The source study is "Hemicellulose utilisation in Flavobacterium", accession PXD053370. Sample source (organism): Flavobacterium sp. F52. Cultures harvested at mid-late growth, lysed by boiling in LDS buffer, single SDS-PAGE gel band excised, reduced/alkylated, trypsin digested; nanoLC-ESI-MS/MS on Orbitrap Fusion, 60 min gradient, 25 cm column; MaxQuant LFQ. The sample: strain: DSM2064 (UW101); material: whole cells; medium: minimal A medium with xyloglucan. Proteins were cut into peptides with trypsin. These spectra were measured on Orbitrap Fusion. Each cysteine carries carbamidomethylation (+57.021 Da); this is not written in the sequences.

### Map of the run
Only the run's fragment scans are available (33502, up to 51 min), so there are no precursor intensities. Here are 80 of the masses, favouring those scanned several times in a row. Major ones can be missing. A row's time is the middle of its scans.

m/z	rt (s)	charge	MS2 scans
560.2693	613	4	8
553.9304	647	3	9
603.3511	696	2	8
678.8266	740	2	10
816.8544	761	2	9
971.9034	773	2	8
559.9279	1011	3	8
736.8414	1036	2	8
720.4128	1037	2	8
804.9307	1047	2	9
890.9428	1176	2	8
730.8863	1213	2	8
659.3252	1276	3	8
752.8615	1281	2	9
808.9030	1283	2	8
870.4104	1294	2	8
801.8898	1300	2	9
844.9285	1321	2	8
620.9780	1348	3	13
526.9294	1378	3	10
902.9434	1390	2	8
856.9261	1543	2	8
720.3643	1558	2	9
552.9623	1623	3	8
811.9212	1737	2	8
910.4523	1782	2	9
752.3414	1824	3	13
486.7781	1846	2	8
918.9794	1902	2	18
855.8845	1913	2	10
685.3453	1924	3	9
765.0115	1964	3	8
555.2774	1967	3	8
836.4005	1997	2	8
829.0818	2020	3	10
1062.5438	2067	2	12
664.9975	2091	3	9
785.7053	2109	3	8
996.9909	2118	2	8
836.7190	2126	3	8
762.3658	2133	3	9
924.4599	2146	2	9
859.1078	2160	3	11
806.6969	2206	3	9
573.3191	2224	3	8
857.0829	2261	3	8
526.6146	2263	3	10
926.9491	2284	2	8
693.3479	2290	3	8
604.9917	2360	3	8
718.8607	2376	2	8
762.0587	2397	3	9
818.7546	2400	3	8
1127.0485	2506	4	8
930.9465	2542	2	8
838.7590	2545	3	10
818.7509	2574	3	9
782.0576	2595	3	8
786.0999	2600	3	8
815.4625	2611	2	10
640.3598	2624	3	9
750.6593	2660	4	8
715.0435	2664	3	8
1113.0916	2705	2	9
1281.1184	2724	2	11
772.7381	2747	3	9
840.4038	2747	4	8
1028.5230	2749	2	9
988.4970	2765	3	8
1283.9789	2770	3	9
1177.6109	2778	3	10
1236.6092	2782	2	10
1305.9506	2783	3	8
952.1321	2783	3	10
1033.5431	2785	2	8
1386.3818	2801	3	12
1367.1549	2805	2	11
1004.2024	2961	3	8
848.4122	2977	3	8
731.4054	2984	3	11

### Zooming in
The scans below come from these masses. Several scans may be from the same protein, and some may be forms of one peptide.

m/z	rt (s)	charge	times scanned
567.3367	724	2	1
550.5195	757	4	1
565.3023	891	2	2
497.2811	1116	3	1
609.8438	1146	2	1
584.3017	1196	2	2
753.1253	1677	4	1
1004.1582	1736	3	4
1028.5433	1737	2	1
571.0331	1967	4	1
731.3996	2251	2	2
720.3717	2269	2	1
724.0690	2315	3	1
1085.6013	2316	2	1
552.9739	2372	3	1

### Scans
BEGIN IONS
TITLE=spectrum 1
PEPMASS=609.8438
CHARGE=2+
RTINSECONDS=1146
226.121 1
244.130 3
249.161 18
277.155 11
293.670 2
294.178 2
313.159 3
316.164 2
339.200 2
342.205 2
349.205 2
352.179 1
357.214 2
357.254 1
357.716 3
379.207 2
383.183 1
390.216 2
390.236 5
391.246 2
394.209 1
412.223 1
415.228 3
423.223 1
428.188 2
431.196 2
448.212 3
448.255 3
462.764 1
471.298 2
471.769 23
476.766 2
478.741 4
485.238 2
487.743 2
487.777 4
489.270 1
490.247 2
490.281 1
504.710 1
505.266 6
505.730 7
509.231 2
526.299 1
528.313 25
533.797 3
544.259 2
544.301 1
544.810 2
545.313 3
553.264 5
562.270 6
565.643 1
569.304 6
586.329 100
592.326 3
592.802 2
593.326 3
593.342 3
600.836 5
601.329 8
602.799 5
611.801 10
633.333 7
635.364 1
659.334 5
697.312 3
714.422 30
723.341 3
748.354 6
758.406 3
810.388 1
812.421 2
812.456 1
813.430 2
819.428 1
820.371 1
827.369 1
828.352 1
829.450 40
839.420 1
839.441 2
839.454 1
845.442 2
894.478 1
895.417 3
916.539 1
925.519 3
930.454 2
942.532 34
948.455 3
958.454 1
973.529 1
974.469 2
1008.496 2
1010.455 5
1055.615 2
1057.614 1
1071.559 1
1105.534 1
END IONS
Peptide: YLLDKPVNTR (prob. 99%)
Marked peaks: 586.329 y5; 829.450 y7; 942.532 y8; 714.422 y6; 528.313 y9 2+; 471.769 y8 2+; 249.161 a2; 277.155 b2; 601.329 precursor-NH3 2+; 505.266 b4; 569.304 y5-NH3; 600.836 precursor-H2O 2+; 390.236 b3; 244.130 int DK; 357.716 y6 2+; 925.519 b8-H2O; 415.228 y7 2+; 357.214 int LDK; 1055.615 y9; 812.421 y7-NH3; 349.205 y6-NH3 2+; 293.670 y5 2+; 812.456 b7-NH3; 462.764 y8-H2O 2+; 489.270 y4

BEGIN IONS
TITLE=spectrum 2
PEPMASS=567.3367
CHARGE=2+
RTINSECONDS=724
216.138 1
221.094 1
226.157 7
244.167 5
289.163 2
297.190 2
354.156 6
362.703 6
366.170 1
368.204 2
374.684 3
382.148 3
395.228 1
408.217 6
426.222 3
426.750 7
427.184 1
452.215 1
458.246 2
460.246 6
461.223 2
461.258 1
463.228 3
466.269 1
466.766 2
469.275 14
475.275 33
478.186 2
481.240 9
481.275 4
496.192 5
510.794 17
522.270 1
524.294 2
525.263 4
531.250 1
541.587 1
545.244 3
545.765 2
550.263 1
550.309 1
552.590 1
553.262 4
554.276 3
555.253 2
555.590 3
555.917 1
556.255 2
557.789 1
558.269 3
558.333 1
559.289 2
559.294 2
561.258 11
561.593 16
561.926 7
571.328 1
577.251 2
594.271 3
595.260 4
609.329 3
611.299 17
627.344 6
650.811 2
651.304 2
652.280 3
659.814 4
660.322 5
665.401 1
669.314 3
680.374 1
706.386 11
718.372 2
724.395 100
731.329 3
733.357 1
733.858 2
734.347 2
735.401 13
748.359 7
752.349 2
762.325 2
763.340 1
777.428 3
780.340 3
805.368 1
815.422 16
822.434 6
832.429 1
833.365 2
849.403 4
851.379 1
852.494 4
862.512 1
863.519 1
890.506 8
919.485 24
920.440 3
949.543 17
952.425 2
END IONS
Peptide: IAPKPGTPGAPK (prob. 99%)
Marked peaks: 724.395 y8; 475.275 y10 2+; 949.543 y10; 510.794 y11 2+; 469.275 y5; 706.386 y8-H2O; 481.240 int PGTPGA; 890.506 b10; 426.750 y9 2+; 627.344 y7; 362.703 y8 2+; 244.167 y2; 852.494 y9; 481.275 int PKPGT; 609.329 y7-H2O; 466.766 y10-NH3 2+; 297.190 y3-H2O; 558.333 precursor-H2O 2+; 466.269 y10-H2O 2+; 665.401 b7; 863.519 a10 13C; 862.512 a10

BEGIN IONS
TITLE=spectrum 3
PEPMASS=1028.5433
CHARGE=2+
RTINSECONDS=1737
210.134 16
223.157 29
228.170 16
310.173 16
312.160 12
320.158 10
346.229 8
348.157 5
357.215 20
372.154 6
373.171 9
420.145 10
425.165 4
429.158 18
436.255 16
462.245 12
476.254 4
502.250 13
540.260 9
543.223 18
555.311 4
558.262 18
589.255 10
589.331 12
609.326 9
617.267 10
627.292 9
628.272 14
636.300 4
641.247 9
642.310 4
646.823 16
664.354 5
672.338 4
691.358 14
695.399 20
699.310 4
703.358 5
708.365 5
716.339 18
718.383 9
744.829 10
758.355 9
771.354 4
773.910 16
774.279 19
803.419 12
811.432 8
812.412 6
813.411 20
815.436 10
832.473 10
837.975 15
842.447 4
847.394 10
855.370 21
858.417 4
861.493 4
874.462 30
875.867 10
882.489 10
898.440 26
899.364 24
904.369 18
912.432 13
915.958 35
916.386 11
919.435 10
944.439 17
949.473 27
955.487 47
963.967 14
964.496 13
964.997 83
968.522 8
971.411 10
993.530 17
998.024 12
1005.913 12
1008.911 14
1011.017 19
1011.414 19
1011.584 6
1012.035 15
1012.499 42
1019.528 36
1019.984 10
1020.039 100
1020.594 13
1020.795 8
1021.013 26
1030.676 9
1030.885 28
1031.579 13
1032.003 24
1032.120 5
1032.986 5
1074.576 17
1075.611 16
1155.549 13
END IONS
Peptide: KPSYILEDKEILSTEYK (prob. 99%)
Marked peaks: 1020.039 precursor-NH3 2+; 955.487 b16 2+; 1019.528 precursor-H2O 2+; 915.958 y15 2+; 1074.576 b9; 310.173 y2; 964.496 y16 2+; 589.331 b5; 540.260 y4; 627.292 y5; 476.254 b4

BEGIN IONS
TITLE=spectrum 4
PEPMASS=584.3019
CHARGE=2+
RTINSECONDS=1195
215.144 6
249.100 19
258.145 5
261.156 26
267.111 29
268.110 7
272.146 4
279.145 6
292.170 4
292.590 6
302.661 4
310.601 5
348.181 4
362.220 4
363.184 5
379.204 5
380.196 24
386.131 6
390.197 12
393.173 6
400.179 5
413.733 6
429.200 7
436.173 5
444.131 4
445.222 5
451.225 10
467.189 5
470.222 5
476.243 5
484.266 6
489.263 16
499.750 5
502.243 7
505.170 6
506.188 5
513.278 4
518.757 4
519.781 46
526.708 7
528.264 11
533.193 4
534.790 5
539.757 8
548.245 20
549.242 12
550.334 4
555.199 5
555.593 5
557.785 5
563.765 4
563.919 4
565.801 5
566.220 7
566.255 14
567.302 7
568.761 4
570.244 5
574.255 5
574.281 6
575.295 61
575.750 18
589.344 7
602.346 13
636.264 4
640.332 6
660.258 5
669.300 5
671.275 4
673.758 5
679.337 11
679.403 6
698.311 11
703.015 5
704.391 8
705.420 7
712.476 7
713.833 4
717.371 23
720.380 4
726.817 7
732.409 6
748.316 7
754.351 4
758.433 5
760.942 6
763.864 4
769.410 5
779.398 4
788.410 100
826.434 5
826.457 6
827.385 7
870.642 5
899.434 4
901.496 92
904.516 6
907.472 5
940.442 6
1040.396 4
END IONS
Peptide: EHIADIVEGGK (prob. 99%)
Marked peaks: 788.410 y8; 901.496 y9; 575.295 precursor-H2O 2+; 519.781 y10 2+; 267.111 b2; 261.156 y3; 380.196 b3; 717.371 y7; 548.245 b5-H2O; 249.100 b2-H2O; 489.263 y5; 566.255 b5; 602.346 y6; 390.197 y4; 679.337 b6; 451.225 b4; 502.243 b10-H2O 2+; 445.222 b8-H2O 2+

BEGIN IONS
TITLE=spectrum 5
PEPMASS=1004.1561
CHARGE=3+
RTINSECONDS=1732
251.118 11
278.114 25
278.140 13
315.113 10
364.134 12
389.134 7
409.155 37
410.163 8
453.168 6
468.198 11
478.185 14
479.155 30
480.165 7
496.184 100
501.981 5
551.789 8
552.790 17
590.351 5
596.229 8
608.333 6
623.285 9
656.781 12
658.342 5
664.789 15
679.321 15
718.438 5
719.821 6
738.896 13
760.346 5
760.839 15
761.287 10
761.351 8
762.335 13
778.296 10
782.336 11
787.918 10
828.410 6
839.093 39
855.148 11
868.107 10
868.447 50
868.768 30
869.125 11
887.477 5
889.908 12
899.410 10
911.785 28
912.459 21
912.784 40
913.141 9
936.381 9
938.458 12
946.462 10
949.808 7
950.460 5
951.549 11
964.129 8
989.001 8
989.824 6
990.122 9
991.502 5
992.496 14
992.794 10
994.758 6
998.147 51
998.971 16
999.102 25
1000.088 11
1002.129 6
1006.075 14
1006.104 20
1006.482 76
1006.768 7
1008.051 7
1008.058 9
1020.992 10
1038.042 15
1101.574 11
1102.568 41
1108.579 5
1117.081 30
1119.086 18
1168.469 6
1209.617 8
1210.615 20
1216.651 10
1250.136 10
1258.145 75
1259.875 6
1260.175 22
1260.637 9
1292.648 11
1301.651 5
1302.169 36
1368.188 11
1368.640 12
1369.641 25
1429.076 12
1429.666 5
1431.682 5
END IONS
Peptide: YNMSPGQGTEATISVTGTLPN[+0.9840]GDKVTDKK (prob. 80%) / something unlisted (prob. 20%)
Marked peaks: 496.184 b4; 1258.145 y25 2+; 998.147 precursor-H2O 3+; 1102.568 y10; 409.155 b3; 479.155 b4-NH3; 1117.081 y22 2+; 911.785 y27 3+; 278.114 b2; 1038.042 y20 2+; 478.185 b4-H2O; 1368.640 b27 2+; 1292.648 y26-H2O 2+; 868.107 y26 3+; 761.287 b7-NH3; 936.381 b9; 551.789 y10 2+; 1209.617 y24 2+; 949.808 y28 3+; 608.333 y11 2+; 887.477 y17 2+; 1301.651 y26 2+; 718.438 y6; 1108.579 y22-NH3 2+; 590.351 y5

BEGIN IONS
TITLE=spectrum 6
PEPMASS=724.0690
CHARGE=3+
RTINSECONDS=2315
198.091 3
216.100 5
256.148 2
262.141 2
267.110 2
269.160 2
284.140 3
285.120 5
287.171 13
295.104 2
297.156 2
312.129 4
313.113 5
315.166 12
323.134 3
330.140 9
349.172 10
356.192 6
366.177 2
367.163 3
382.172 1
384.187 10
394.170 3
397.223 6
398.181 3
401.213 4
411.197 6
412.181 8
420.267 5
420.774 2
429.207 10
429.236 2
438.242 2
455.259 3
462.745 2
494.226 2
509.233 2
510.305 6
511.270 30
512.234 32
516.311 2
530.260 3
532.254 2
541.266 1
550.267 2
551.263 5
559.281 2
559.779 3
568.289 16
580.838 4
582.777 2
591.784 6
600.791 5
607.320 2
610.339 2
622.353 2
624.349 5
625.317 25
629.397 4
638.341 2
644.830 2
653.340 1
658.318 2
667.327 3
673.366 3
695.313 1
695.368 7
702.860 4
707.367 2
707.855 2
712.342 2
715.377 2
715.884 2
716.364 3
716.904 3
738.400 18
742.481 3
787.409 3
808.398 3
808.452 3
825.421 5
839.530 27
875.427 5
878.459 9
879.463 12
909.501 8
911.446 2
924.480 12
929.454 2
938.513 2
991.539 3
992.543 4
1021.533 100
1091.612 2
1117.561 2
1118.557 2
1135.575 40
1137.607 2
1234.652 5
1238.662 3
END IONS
Peptide: EIDGGKETVSTTLPLIIGAQK (prob. 90%)
Marked peaks: 839.530 y8; 600.791 b12-H2O 2+; 420.267 y8 2+; 629.397 y6; 742.481 y7; 516.311 y5; 911.446 b9-H2O; 929.454 b9; 550.267 b11-H2O 2+
Apparently also in the isolation window: INQVLPLEGFSTK, charge 2, m/z 723.40; its peaks: 356.192 b3; 455.259 b4; 878.459 y8; 991.539 y9

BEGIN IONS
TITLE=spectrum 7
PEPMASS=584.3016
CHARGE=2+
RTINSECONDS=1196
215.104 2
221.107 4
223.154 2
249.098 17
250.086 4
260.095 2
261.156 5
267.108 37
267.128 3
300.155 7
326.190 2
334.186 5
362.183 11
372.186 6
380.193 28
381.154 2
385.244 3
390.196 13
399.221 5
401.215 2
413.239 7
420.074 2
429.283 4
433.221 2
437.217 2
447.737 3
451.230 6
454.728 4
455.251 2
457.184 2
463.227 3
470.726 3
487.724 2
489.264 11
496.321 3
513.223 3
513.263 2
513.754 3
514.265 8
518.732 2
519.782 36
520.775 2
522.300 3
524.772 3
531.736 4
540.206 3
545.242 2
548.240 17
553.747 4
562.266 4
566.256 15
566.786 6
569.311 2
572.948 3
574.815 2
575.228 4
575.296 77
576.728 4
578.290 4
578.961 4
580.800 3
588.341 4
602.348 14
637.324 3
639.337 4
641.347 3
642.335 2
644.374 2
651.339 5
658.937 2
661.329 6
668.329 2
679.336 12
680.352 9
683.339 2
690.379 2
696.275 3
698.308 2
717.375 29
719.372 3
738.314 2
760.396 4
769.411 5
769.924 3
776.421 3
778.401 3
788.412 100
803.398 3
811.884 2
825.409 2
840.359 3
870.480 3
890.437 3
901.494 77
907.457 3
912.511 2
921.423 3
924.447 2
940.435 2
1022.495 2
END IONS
The same precursor as scan 4 and at about the same time. The peaks in common include scan 4's y3, y4, y5, y6, y7, y8, y9 and y10 2+.
Peptide: EHIADIVEGGK (prob. 99%)
Marked peaks: 788.412 y8; 901.494 y9; 575.296 precursor-H2O 2+; 267.108 b2; 519.782 y10 2+; 717.375 y7; 380.193 b3; 249.098 b2-H2O; 548.240 b5-H2O; 566.256 b5; 602.348 y6; 390.196 y4; 679.336 b6; 362.183 b3-H2O; 489.264 y5; 300.155 int IAD; 413.239 int IADI; 372.186 y4-H2O; 661.329 b6-H2O; 451.230 b4; 261.156 y3; 399.221 int ADIV; 651.339 a6; 760.396 b7-H2O; 778.401 b7; 907.457 b8; 433.221 b4-H2O

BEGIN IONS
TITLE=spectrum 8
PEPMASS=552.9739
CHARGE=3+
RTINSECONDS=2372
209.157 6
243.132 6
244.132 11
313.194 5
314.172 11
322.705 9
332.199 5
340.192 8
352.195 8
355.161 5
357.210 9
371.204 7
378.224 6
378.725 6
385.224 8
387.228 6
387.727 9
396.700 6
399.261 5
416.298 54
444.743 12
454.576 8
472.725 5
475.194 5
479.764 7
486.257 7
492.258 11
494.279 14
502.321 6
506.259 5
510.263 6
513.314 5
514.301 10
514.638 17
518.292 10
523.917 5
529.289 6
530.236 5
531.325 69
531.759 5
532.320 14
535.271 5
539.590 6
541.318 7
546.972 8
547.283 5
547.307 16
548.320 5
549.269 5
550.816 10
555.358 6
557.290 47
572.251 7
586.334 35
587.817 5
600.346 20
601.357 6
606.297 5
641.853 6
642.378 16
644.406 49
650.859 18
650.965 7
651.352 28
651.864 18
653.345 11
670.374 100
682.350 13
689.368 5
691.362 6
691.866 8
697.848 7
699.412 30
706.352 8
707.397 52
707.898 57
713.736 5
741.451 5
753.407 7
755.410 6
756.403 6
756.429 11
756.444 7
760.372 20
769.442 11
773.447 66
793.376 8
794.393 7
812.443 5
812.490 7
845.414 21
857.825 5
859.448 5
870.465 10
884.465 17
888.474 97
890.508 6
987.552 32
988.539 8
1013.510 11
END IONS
Peptide: DKLEALVDELDLRK (prob. 99%)
Marked peaks: 670.374 b6; 888.474 y7; 531.325 y4; 773.447 y6; 707.898 y12 2+ 13C; 416.298 y3; 707.397 y12 2+; 644.406 y5; 557.290 b5; 586.334 y10 2+; 987.552 y8; 650.859 y11 2+; 884.465 b8; 642.378 a6; 494.279 y8 2+; 444.743 y7 2+; 769.442 b7; 653.345 b6-NH3; 314.172 int LEA; 756.429 y6-NH3; 1013.510 b9; 870.465 y7-H2O; 550.816 y9 2+; 514.301 y4-NH3; 357.210 b3; 322.705 y5 2+; 385.224 b7 2+; 546.972 precursor-H2O 3+; 486.257 b4; 387.228 y6 2+; 243.132 int LE; 378.224 y6-H2O 2+; 641.853 y11-H2O 2+; 741.451 a7; 513.314 y4-H2O

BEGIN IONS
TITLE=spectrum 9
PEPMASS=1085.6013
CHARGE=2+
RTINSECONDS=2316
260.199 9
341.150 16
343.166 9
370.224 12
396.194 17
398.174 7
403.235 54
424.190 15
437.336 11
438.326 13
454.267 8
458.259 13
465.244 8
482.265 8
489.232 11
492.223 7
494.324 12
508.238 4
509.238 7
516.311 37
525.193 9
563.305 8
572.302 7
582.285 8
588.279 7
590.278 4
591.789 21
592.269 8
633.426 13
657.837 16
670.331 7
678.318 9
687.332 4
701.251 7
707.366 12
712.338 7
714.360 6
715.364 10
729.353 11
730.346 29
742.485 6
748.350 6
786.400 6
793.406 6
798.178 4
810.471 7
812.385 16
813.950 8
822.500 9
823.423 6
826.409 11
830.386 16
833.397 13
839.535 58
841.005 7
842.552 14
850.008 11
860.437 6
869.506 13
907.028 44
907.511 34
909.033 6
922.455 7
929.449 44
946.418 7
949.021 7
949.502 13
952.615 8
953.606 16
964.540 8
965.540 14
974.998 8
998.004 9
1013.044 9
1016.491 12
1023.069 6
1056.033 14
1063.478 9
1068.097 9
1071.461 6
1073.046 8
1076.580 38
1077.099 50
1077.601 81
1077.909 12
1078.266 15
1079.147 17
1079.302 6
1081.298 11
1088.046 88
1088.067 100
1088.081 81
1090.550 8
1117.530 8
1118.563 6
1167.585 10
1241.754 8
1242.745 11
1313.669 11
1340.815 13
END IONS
Same neutral mass as scan 6, at another charge and at about the same time. Recurring here: that scan's b9, y5, y7 and y8.
Peptide: EIDGGKETVSTTLPLIIGAQK (prob. 99%)
Marked peaks: 1077.601 precursor-NH3 2+ 13C; 839.535 y8; 403.235 y4; 1077.099 precursor-NH3 2+; 929.449 b9; 907.028 y18 2+; 1076.580 precursor-H2O 2+; 516.311 y5; 657.837 b13-NH3 2+; 812.385 b8-H2O; 830.386 b8; 869.506 y17-H2O 2+; 1340.815 y13; 458.259 int KETV; 1016.491 b10; 729.353 b7; 850.008 y16 2+; 1313.669 b13-H2O; 822.500 y8-NH3; 952.615 y9; 1117.530 b11; 964.540 y19 2+; 1241.754 y12; 582.285 b6-H2O; 841.005 y16-H2O 2+; 742.485 y7

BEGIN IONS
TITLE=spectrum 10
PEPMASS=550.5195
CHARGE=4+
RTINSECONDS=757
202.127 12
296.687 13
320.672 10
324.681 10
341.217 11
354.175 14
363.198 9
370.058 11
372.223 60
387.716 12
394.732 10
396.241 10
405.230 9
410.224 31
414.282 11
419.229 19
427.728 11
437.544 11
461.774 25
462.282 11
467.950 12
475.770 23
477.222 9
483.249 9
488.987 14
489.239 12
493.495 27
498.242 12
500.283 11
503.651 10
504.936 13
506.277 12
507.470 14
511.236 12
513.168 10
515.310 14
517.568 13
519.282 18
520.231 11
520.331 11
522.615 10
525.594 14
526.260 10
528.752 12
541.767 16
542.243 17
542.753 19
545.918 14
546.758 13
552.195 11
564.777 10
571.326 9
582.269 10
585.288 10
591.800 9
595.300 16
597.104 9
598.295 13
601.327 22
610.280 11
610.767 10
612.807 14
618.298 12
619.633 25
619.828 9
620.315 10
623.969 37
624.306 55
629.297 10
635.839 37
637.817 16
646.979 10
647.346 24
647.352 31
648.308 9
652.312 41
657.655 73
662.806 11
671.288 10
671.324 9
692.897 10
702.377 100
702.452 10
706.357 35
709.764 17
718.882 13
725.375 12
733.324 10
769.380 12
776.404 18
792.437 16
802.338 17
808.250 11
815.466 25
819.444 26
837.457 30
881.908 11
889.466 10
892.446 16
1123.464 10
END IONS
Peptide: DITSEKNHQQELEQSEKR (prob. 90%)
Marked peaks: 657.655 y16 3+; 624.306 y15 3+ 13C; 623.969 y15 3+; 706.357 y11 2+; 493.495 y16 4+; 647.346 y5; 519.282 y4; 776.404 y6; 637.817 y10 2+; 437.544 b11 3+; 582.269 b10-H2O 2+; 564.777 y9-H2O 2+; 889.466 y7; 629.297 y10-NH3 2+

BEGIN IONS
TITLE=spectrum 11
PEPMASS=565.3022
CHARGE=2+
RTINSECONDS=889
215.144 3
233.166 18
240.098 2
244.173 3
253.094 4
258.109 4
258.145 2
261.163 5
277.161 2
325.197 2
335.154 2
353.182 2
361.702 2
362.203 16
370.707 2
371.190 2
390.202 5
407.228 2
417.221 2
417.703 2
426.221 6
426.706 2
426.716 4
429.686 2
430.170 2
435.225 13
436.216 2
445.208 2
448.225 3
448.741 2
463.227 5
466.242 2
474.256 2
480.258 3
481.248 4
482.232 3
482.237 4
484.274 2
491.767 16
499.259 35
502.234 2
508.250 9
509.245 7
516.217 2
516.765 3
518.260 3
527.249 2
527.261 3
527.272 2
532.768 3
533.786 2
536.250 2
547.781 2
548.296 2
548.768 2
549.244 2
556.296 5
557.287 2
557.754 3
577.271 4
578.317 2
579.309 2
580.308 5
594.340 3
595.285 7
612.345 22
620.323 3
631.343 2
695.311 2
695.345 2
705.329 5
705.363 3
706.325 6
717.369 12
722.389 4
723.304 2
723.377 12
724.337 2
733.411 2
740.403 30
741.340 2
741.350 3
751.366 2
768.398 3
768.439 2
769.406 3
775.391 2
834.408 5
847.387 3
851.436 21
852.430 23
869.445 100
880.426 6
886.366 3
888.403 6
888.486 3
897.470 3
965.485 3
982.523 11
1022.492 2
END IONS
Peptide: FIEQIHSQK (prob. 99%)
Marked peaks: 869.445 y7; 499.259 y4; 740.403 y6; 852.430 y7-NH3; 612.345 y5; 851.436 y7-H2O; 233.166 a2; 362.203 y3; 491.767 y8 2+; 435.225 y7 2+; 723.377 y6-NH3; 982.523 y8; 508.250 int EQIH; 426.221 y7-H2O 2+; 261.163 b2; 390.202 b3; 556.296 precursor-H2O 2+; 426.716 y7-NH3 2+; 722.389 y6-H2O; 258.109 int EQ; 481.248 y4-H2O; 482.237 y4-NH3; 518.260 b4; 768.398 b6; 965.485 b8-H2O; 594.340 y5-H2O; 466.242 int QIHS; 258.145 y2-NH3; 370.707 y6 2+; 240.098 int EQ-H2O; 631.343 b5; 751.366 b6-NH3; 371.190 int IEQ; 361.702 y6-H2O 2+; 484.274 int IEQI; 353.182 int IEQ-H2O

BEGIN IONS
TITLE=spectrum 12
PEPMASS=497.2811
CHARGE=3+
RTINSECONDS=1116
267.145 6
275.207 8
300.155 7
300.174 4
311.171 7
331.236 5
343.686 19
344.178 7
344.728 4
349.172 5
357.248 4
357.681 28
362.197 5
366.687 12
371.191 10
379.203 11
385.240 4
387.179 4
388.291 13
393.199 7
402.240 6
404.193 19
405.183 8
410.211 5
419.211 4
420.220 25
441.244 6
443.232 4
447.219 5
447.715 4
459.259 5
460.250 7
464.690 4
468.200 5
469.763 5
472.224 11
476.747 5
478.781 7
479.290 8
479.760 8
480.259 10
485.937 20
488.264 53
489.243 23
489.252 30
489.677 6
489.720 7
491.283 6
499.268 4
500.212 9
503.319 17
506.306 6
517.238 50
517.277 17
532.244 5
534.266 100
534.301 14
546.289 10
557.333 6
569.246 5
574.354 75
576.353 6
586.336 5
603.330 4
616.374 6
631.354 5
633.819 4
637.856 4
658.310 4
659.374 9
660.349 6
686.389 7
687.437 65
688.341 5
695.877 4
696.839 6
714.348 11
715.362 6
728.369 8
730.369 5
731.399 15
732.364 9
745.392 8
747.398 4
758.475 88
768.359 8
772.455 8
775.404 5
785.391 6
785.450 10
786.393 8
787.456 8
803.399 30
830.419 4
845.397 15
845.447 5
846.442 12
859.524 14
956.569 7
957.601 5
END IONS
Peptide: KQYNPTAIADLKK (prob. 99%)
Marked peaks: 534.266 b4; 758.475 y7; 574.354 y5; 687.437 y6; 517.238 b4-NH3; 803.399 b7; 357.681 b6-H2O 2+; 420.220 b3; 503.319 y4; 859.524 y8; 388.291 y3; 366.687 b6 2+; 714.348 b6-H2O; 371.191 int AIAD; 732.364 b6; 275.207 y2; 300.155 int IAD; 956.569 y9; 393.199 b7-H2O 2+; 785.391 b7-H2O; 491.283 precursor-H2O 3+; 557.333 y5-NH3; 775.404 a7

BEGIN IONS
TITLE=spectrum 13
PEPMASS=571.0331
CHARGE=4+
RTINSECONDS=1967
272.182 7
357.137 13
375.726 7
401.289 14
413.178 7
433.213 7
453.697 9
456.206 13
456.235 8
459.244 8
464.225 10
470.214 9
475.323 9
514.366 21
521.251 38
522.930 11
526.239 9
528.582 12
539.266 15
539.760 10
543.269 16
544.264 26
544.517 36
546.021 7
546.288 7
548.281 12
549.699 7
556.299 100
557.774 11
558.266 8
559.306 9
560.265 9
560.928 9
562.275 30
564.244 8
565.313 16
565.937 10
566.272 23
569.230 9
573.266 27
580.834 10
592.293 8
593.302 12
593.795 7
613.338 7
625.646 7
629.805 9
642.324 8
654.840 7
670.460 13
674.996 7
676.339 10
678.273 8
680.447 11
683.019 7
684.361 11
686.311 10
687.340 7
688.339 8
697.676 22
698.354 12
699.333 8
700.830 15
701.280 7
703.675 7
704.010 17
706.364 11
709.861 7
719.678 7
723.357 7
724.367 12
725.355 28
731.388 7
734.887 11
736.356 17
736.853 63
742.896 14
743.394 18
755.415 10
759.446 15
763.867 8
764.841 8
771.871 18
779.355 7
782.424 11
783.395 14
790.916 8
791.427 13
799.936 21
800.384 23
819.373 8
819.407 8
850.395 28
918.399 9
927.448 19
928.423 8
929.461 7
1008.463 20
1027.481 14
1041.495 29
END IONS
Peptide: no confident match

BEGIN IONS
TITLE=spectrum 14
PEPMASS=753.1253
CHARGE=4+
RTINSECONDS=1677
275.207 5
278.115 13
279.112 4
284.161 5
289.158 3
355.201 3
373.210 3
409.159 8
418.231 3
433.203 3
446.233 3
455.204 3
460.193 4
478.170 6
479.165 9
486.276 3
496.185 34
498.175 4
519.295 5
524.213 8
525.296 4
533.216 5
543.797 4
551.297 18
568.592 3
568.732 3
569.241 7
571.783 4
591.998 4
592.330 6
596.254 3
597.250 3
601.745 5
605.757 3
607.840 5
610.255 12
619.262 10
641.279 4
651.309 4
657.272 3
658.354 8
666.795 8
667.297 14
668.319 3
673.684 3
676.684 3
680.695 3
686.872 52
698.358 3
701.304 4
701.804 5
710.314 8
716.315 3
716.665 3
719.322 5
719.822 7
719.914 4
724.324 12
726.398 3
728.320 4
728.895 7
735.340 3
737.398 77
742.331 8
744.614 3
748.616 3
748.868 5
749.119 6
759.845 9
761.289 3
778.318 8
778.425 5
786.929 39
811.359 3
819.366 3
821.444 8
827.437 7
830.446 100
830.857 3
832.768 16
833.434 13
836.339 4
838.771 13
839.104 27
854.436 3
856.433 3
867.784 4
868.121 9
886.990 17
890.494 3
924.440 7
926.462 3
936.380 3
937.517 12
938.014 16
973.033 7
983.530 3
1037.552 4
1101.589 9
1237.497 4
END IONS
Peptide: YNMSPGQGTEATISVTGTLPNGDKVTDKK (prob. 99%)
Marked peaks: 830.446 y16 2+; 737.398 y14 2+; 686.872 y13 2+; 786.929 y15 2+; 496.185 b4; 839.104 y25 3+ 13C; 551.297 y10 2+; 886.990 y17 2+; 938.014 y18 2+ 13C; 838.771 y25 3+; 278.115 b2; 937.517 y18 2+; 479.165 b4-NH3; 868.121 y26 3+ 13C; 1101.589 y10; 821.444 y16-H2O 2+; 409.159 b3; 778.318 b7; 973.033 y19 2+; 749.119 precursor-NH3 4+ 13C; 478.170 b4-H2O; 778.425 y15-NH3 2+; 275.207 y2; 607.840 y11 2+; 748.868 precursor-NH3 4+; 1037.552 y20 2+; 867.784 y26 3+; 936.380 b9; 761.289 b7-NH3; 890.494 y8; 373.210 y3-NH3; 748.616 precursor-H2O 4+

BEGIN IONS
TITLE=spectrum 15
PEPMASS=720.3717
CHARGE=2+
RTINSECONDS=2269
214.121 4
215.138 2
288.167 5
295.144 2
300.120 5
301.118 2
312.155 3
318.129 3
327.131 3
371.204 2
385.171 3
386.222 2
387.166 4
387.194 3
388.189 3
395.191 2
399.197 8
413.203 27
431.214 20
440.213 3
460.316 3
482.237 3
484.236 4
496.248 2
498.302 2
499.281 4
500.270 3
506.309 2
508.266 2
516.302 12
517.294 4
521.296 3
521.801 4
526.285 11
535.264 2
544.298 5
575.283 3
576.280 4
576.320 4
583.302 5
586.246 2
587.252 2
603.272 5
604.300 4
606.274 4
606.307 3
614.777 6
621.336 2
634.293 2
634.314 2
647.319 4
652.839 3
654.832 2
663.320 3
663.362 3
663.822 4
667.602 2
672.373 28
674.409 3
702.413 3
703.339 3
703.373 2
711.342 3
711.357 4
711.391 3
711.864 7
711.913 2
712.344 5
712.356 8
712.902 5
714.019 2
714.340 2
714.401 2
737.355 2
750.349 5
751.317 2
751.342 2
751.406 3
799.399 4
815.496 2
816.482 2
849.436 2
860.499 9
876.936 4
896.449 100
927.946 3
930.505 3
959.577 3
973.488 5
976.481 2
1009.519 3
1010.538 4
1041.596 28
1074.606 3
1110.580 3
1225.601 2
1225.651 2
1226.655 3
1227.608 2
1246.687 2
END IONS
Peptide: LTDTIPDNLYFK (prob. 99%)
Marked peaks: 896.449 y7; 413.203 b4-H2O; 431.214 b4; 516.302 a5; 526.285 b5-H2O; 711.864 precursor-NH3 2+; 300.120 int TDT-H2O; 750.349 int PDNLYF; 603.272 int PDNLY; 544.298 b5; 663.822 y11 2+; 711.357 precursor-H2O 2+; 799.399 y6; 604.300 y10-H2O 2+; 312.155 b3-H2O; 318.129 int TDT; 327.131 int PDN; 1009.519 y8; 1110.580 y9; 440.213 y3-NH3; 215.138 b2; 654.832 y11-H2O 2+; 1225.601 y10

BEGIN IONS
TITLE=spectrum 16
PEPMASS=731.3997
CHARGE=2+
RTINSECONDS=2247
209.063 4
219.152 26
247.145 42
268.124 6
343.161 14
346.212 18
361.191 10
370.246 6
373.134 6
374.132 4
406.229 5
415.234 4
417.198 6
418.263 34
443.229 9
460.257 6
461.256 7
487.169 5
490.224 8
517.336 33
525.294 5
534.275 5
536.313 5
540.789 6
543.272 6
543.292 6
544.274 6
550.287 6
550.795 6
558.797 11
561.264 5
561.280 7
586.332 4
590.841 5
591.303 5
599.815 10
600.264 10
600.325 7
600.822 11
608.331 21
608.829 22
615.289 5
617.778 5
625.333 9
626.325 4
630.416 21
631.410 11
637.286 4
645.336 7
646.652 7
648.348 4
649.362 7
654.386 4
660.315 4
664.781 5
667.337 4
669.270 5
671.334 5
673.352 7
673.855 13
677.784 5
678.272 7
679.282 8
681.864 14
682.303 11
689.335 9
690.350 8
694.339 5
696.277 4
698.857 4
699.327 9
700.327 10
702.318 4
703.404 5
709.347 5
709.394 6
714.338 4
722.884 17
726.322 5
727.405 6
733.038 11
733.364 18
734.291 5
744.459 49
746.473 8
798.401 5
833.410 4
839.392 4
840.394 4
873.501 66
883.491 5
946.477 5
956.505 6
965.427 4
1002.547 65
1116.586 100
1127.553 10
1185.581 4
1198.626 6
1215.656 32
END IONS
Peptide: VFVNEENLVSAIK (prob. 99%)
Marked peaks: 1116.586 y10; 873.501 y8; 1002.547 y9; 744.459 y7; 247.145 b2; 418.263 y4; 517.336 y5; 1215.656 y11; 608.829 y11 2+ 13C; 608.331 y11 2+; 630.416 y6; 346.212 b3; 722.884 precursor-NH3 2+; 681.864 y12 2+; 343.161 int VNE; 558.797 y10 2+; 700.327 b6-H2O; 599.815 y11-NH3 2+; 443.229 b4-NH3; 490.224 int FVNE; 673.352 y12-NH3 2+; 1198.626 y11-NH3; 373.134 int NEE; 460.257 b4; 550.287 y10-NH3 2+; 1185.581 b11-NH3

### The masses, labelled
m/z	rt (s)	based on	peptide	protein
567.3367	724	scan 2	IAPKPGTPGAPK	-
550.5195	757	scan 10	DITSEKNHQQELEQSEKR	-
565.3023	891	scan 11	FIEQIHSQK	-
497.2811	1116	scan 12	KQYNPTAIADLKK	-
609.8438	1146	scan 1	YLLDKPVNTR	-
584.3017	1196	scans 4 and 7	EHIADIVEGGK	-
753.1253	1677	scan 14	YNMSPGQGTEATISVTGTLPNGDKVTDKK	-
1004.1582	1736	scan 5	YNMSPGQGTEATISVTGTLPN[+0.9840]GDKVTDKK (uncertain)	-
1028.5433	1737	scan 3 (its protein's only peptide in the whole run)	KPSYILEDKEILSTEYK	Beta-lactamase-inhibitor-like, PepSY-like (A0AAC9D0V8) (rests on one peptide)
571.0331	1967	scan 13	not assigned	-
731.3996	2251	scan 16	VFVNEENLVSAIK	-
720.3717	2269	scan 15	LTDTIPDNLYFK	-
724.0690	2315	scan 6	EIDGGKETVSTTLPLIIGAQK	-
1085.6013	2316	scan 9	EIDGGKETVSTTLPLIIGAQK	-
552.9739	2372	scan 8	DKLEALVDELDLRK	-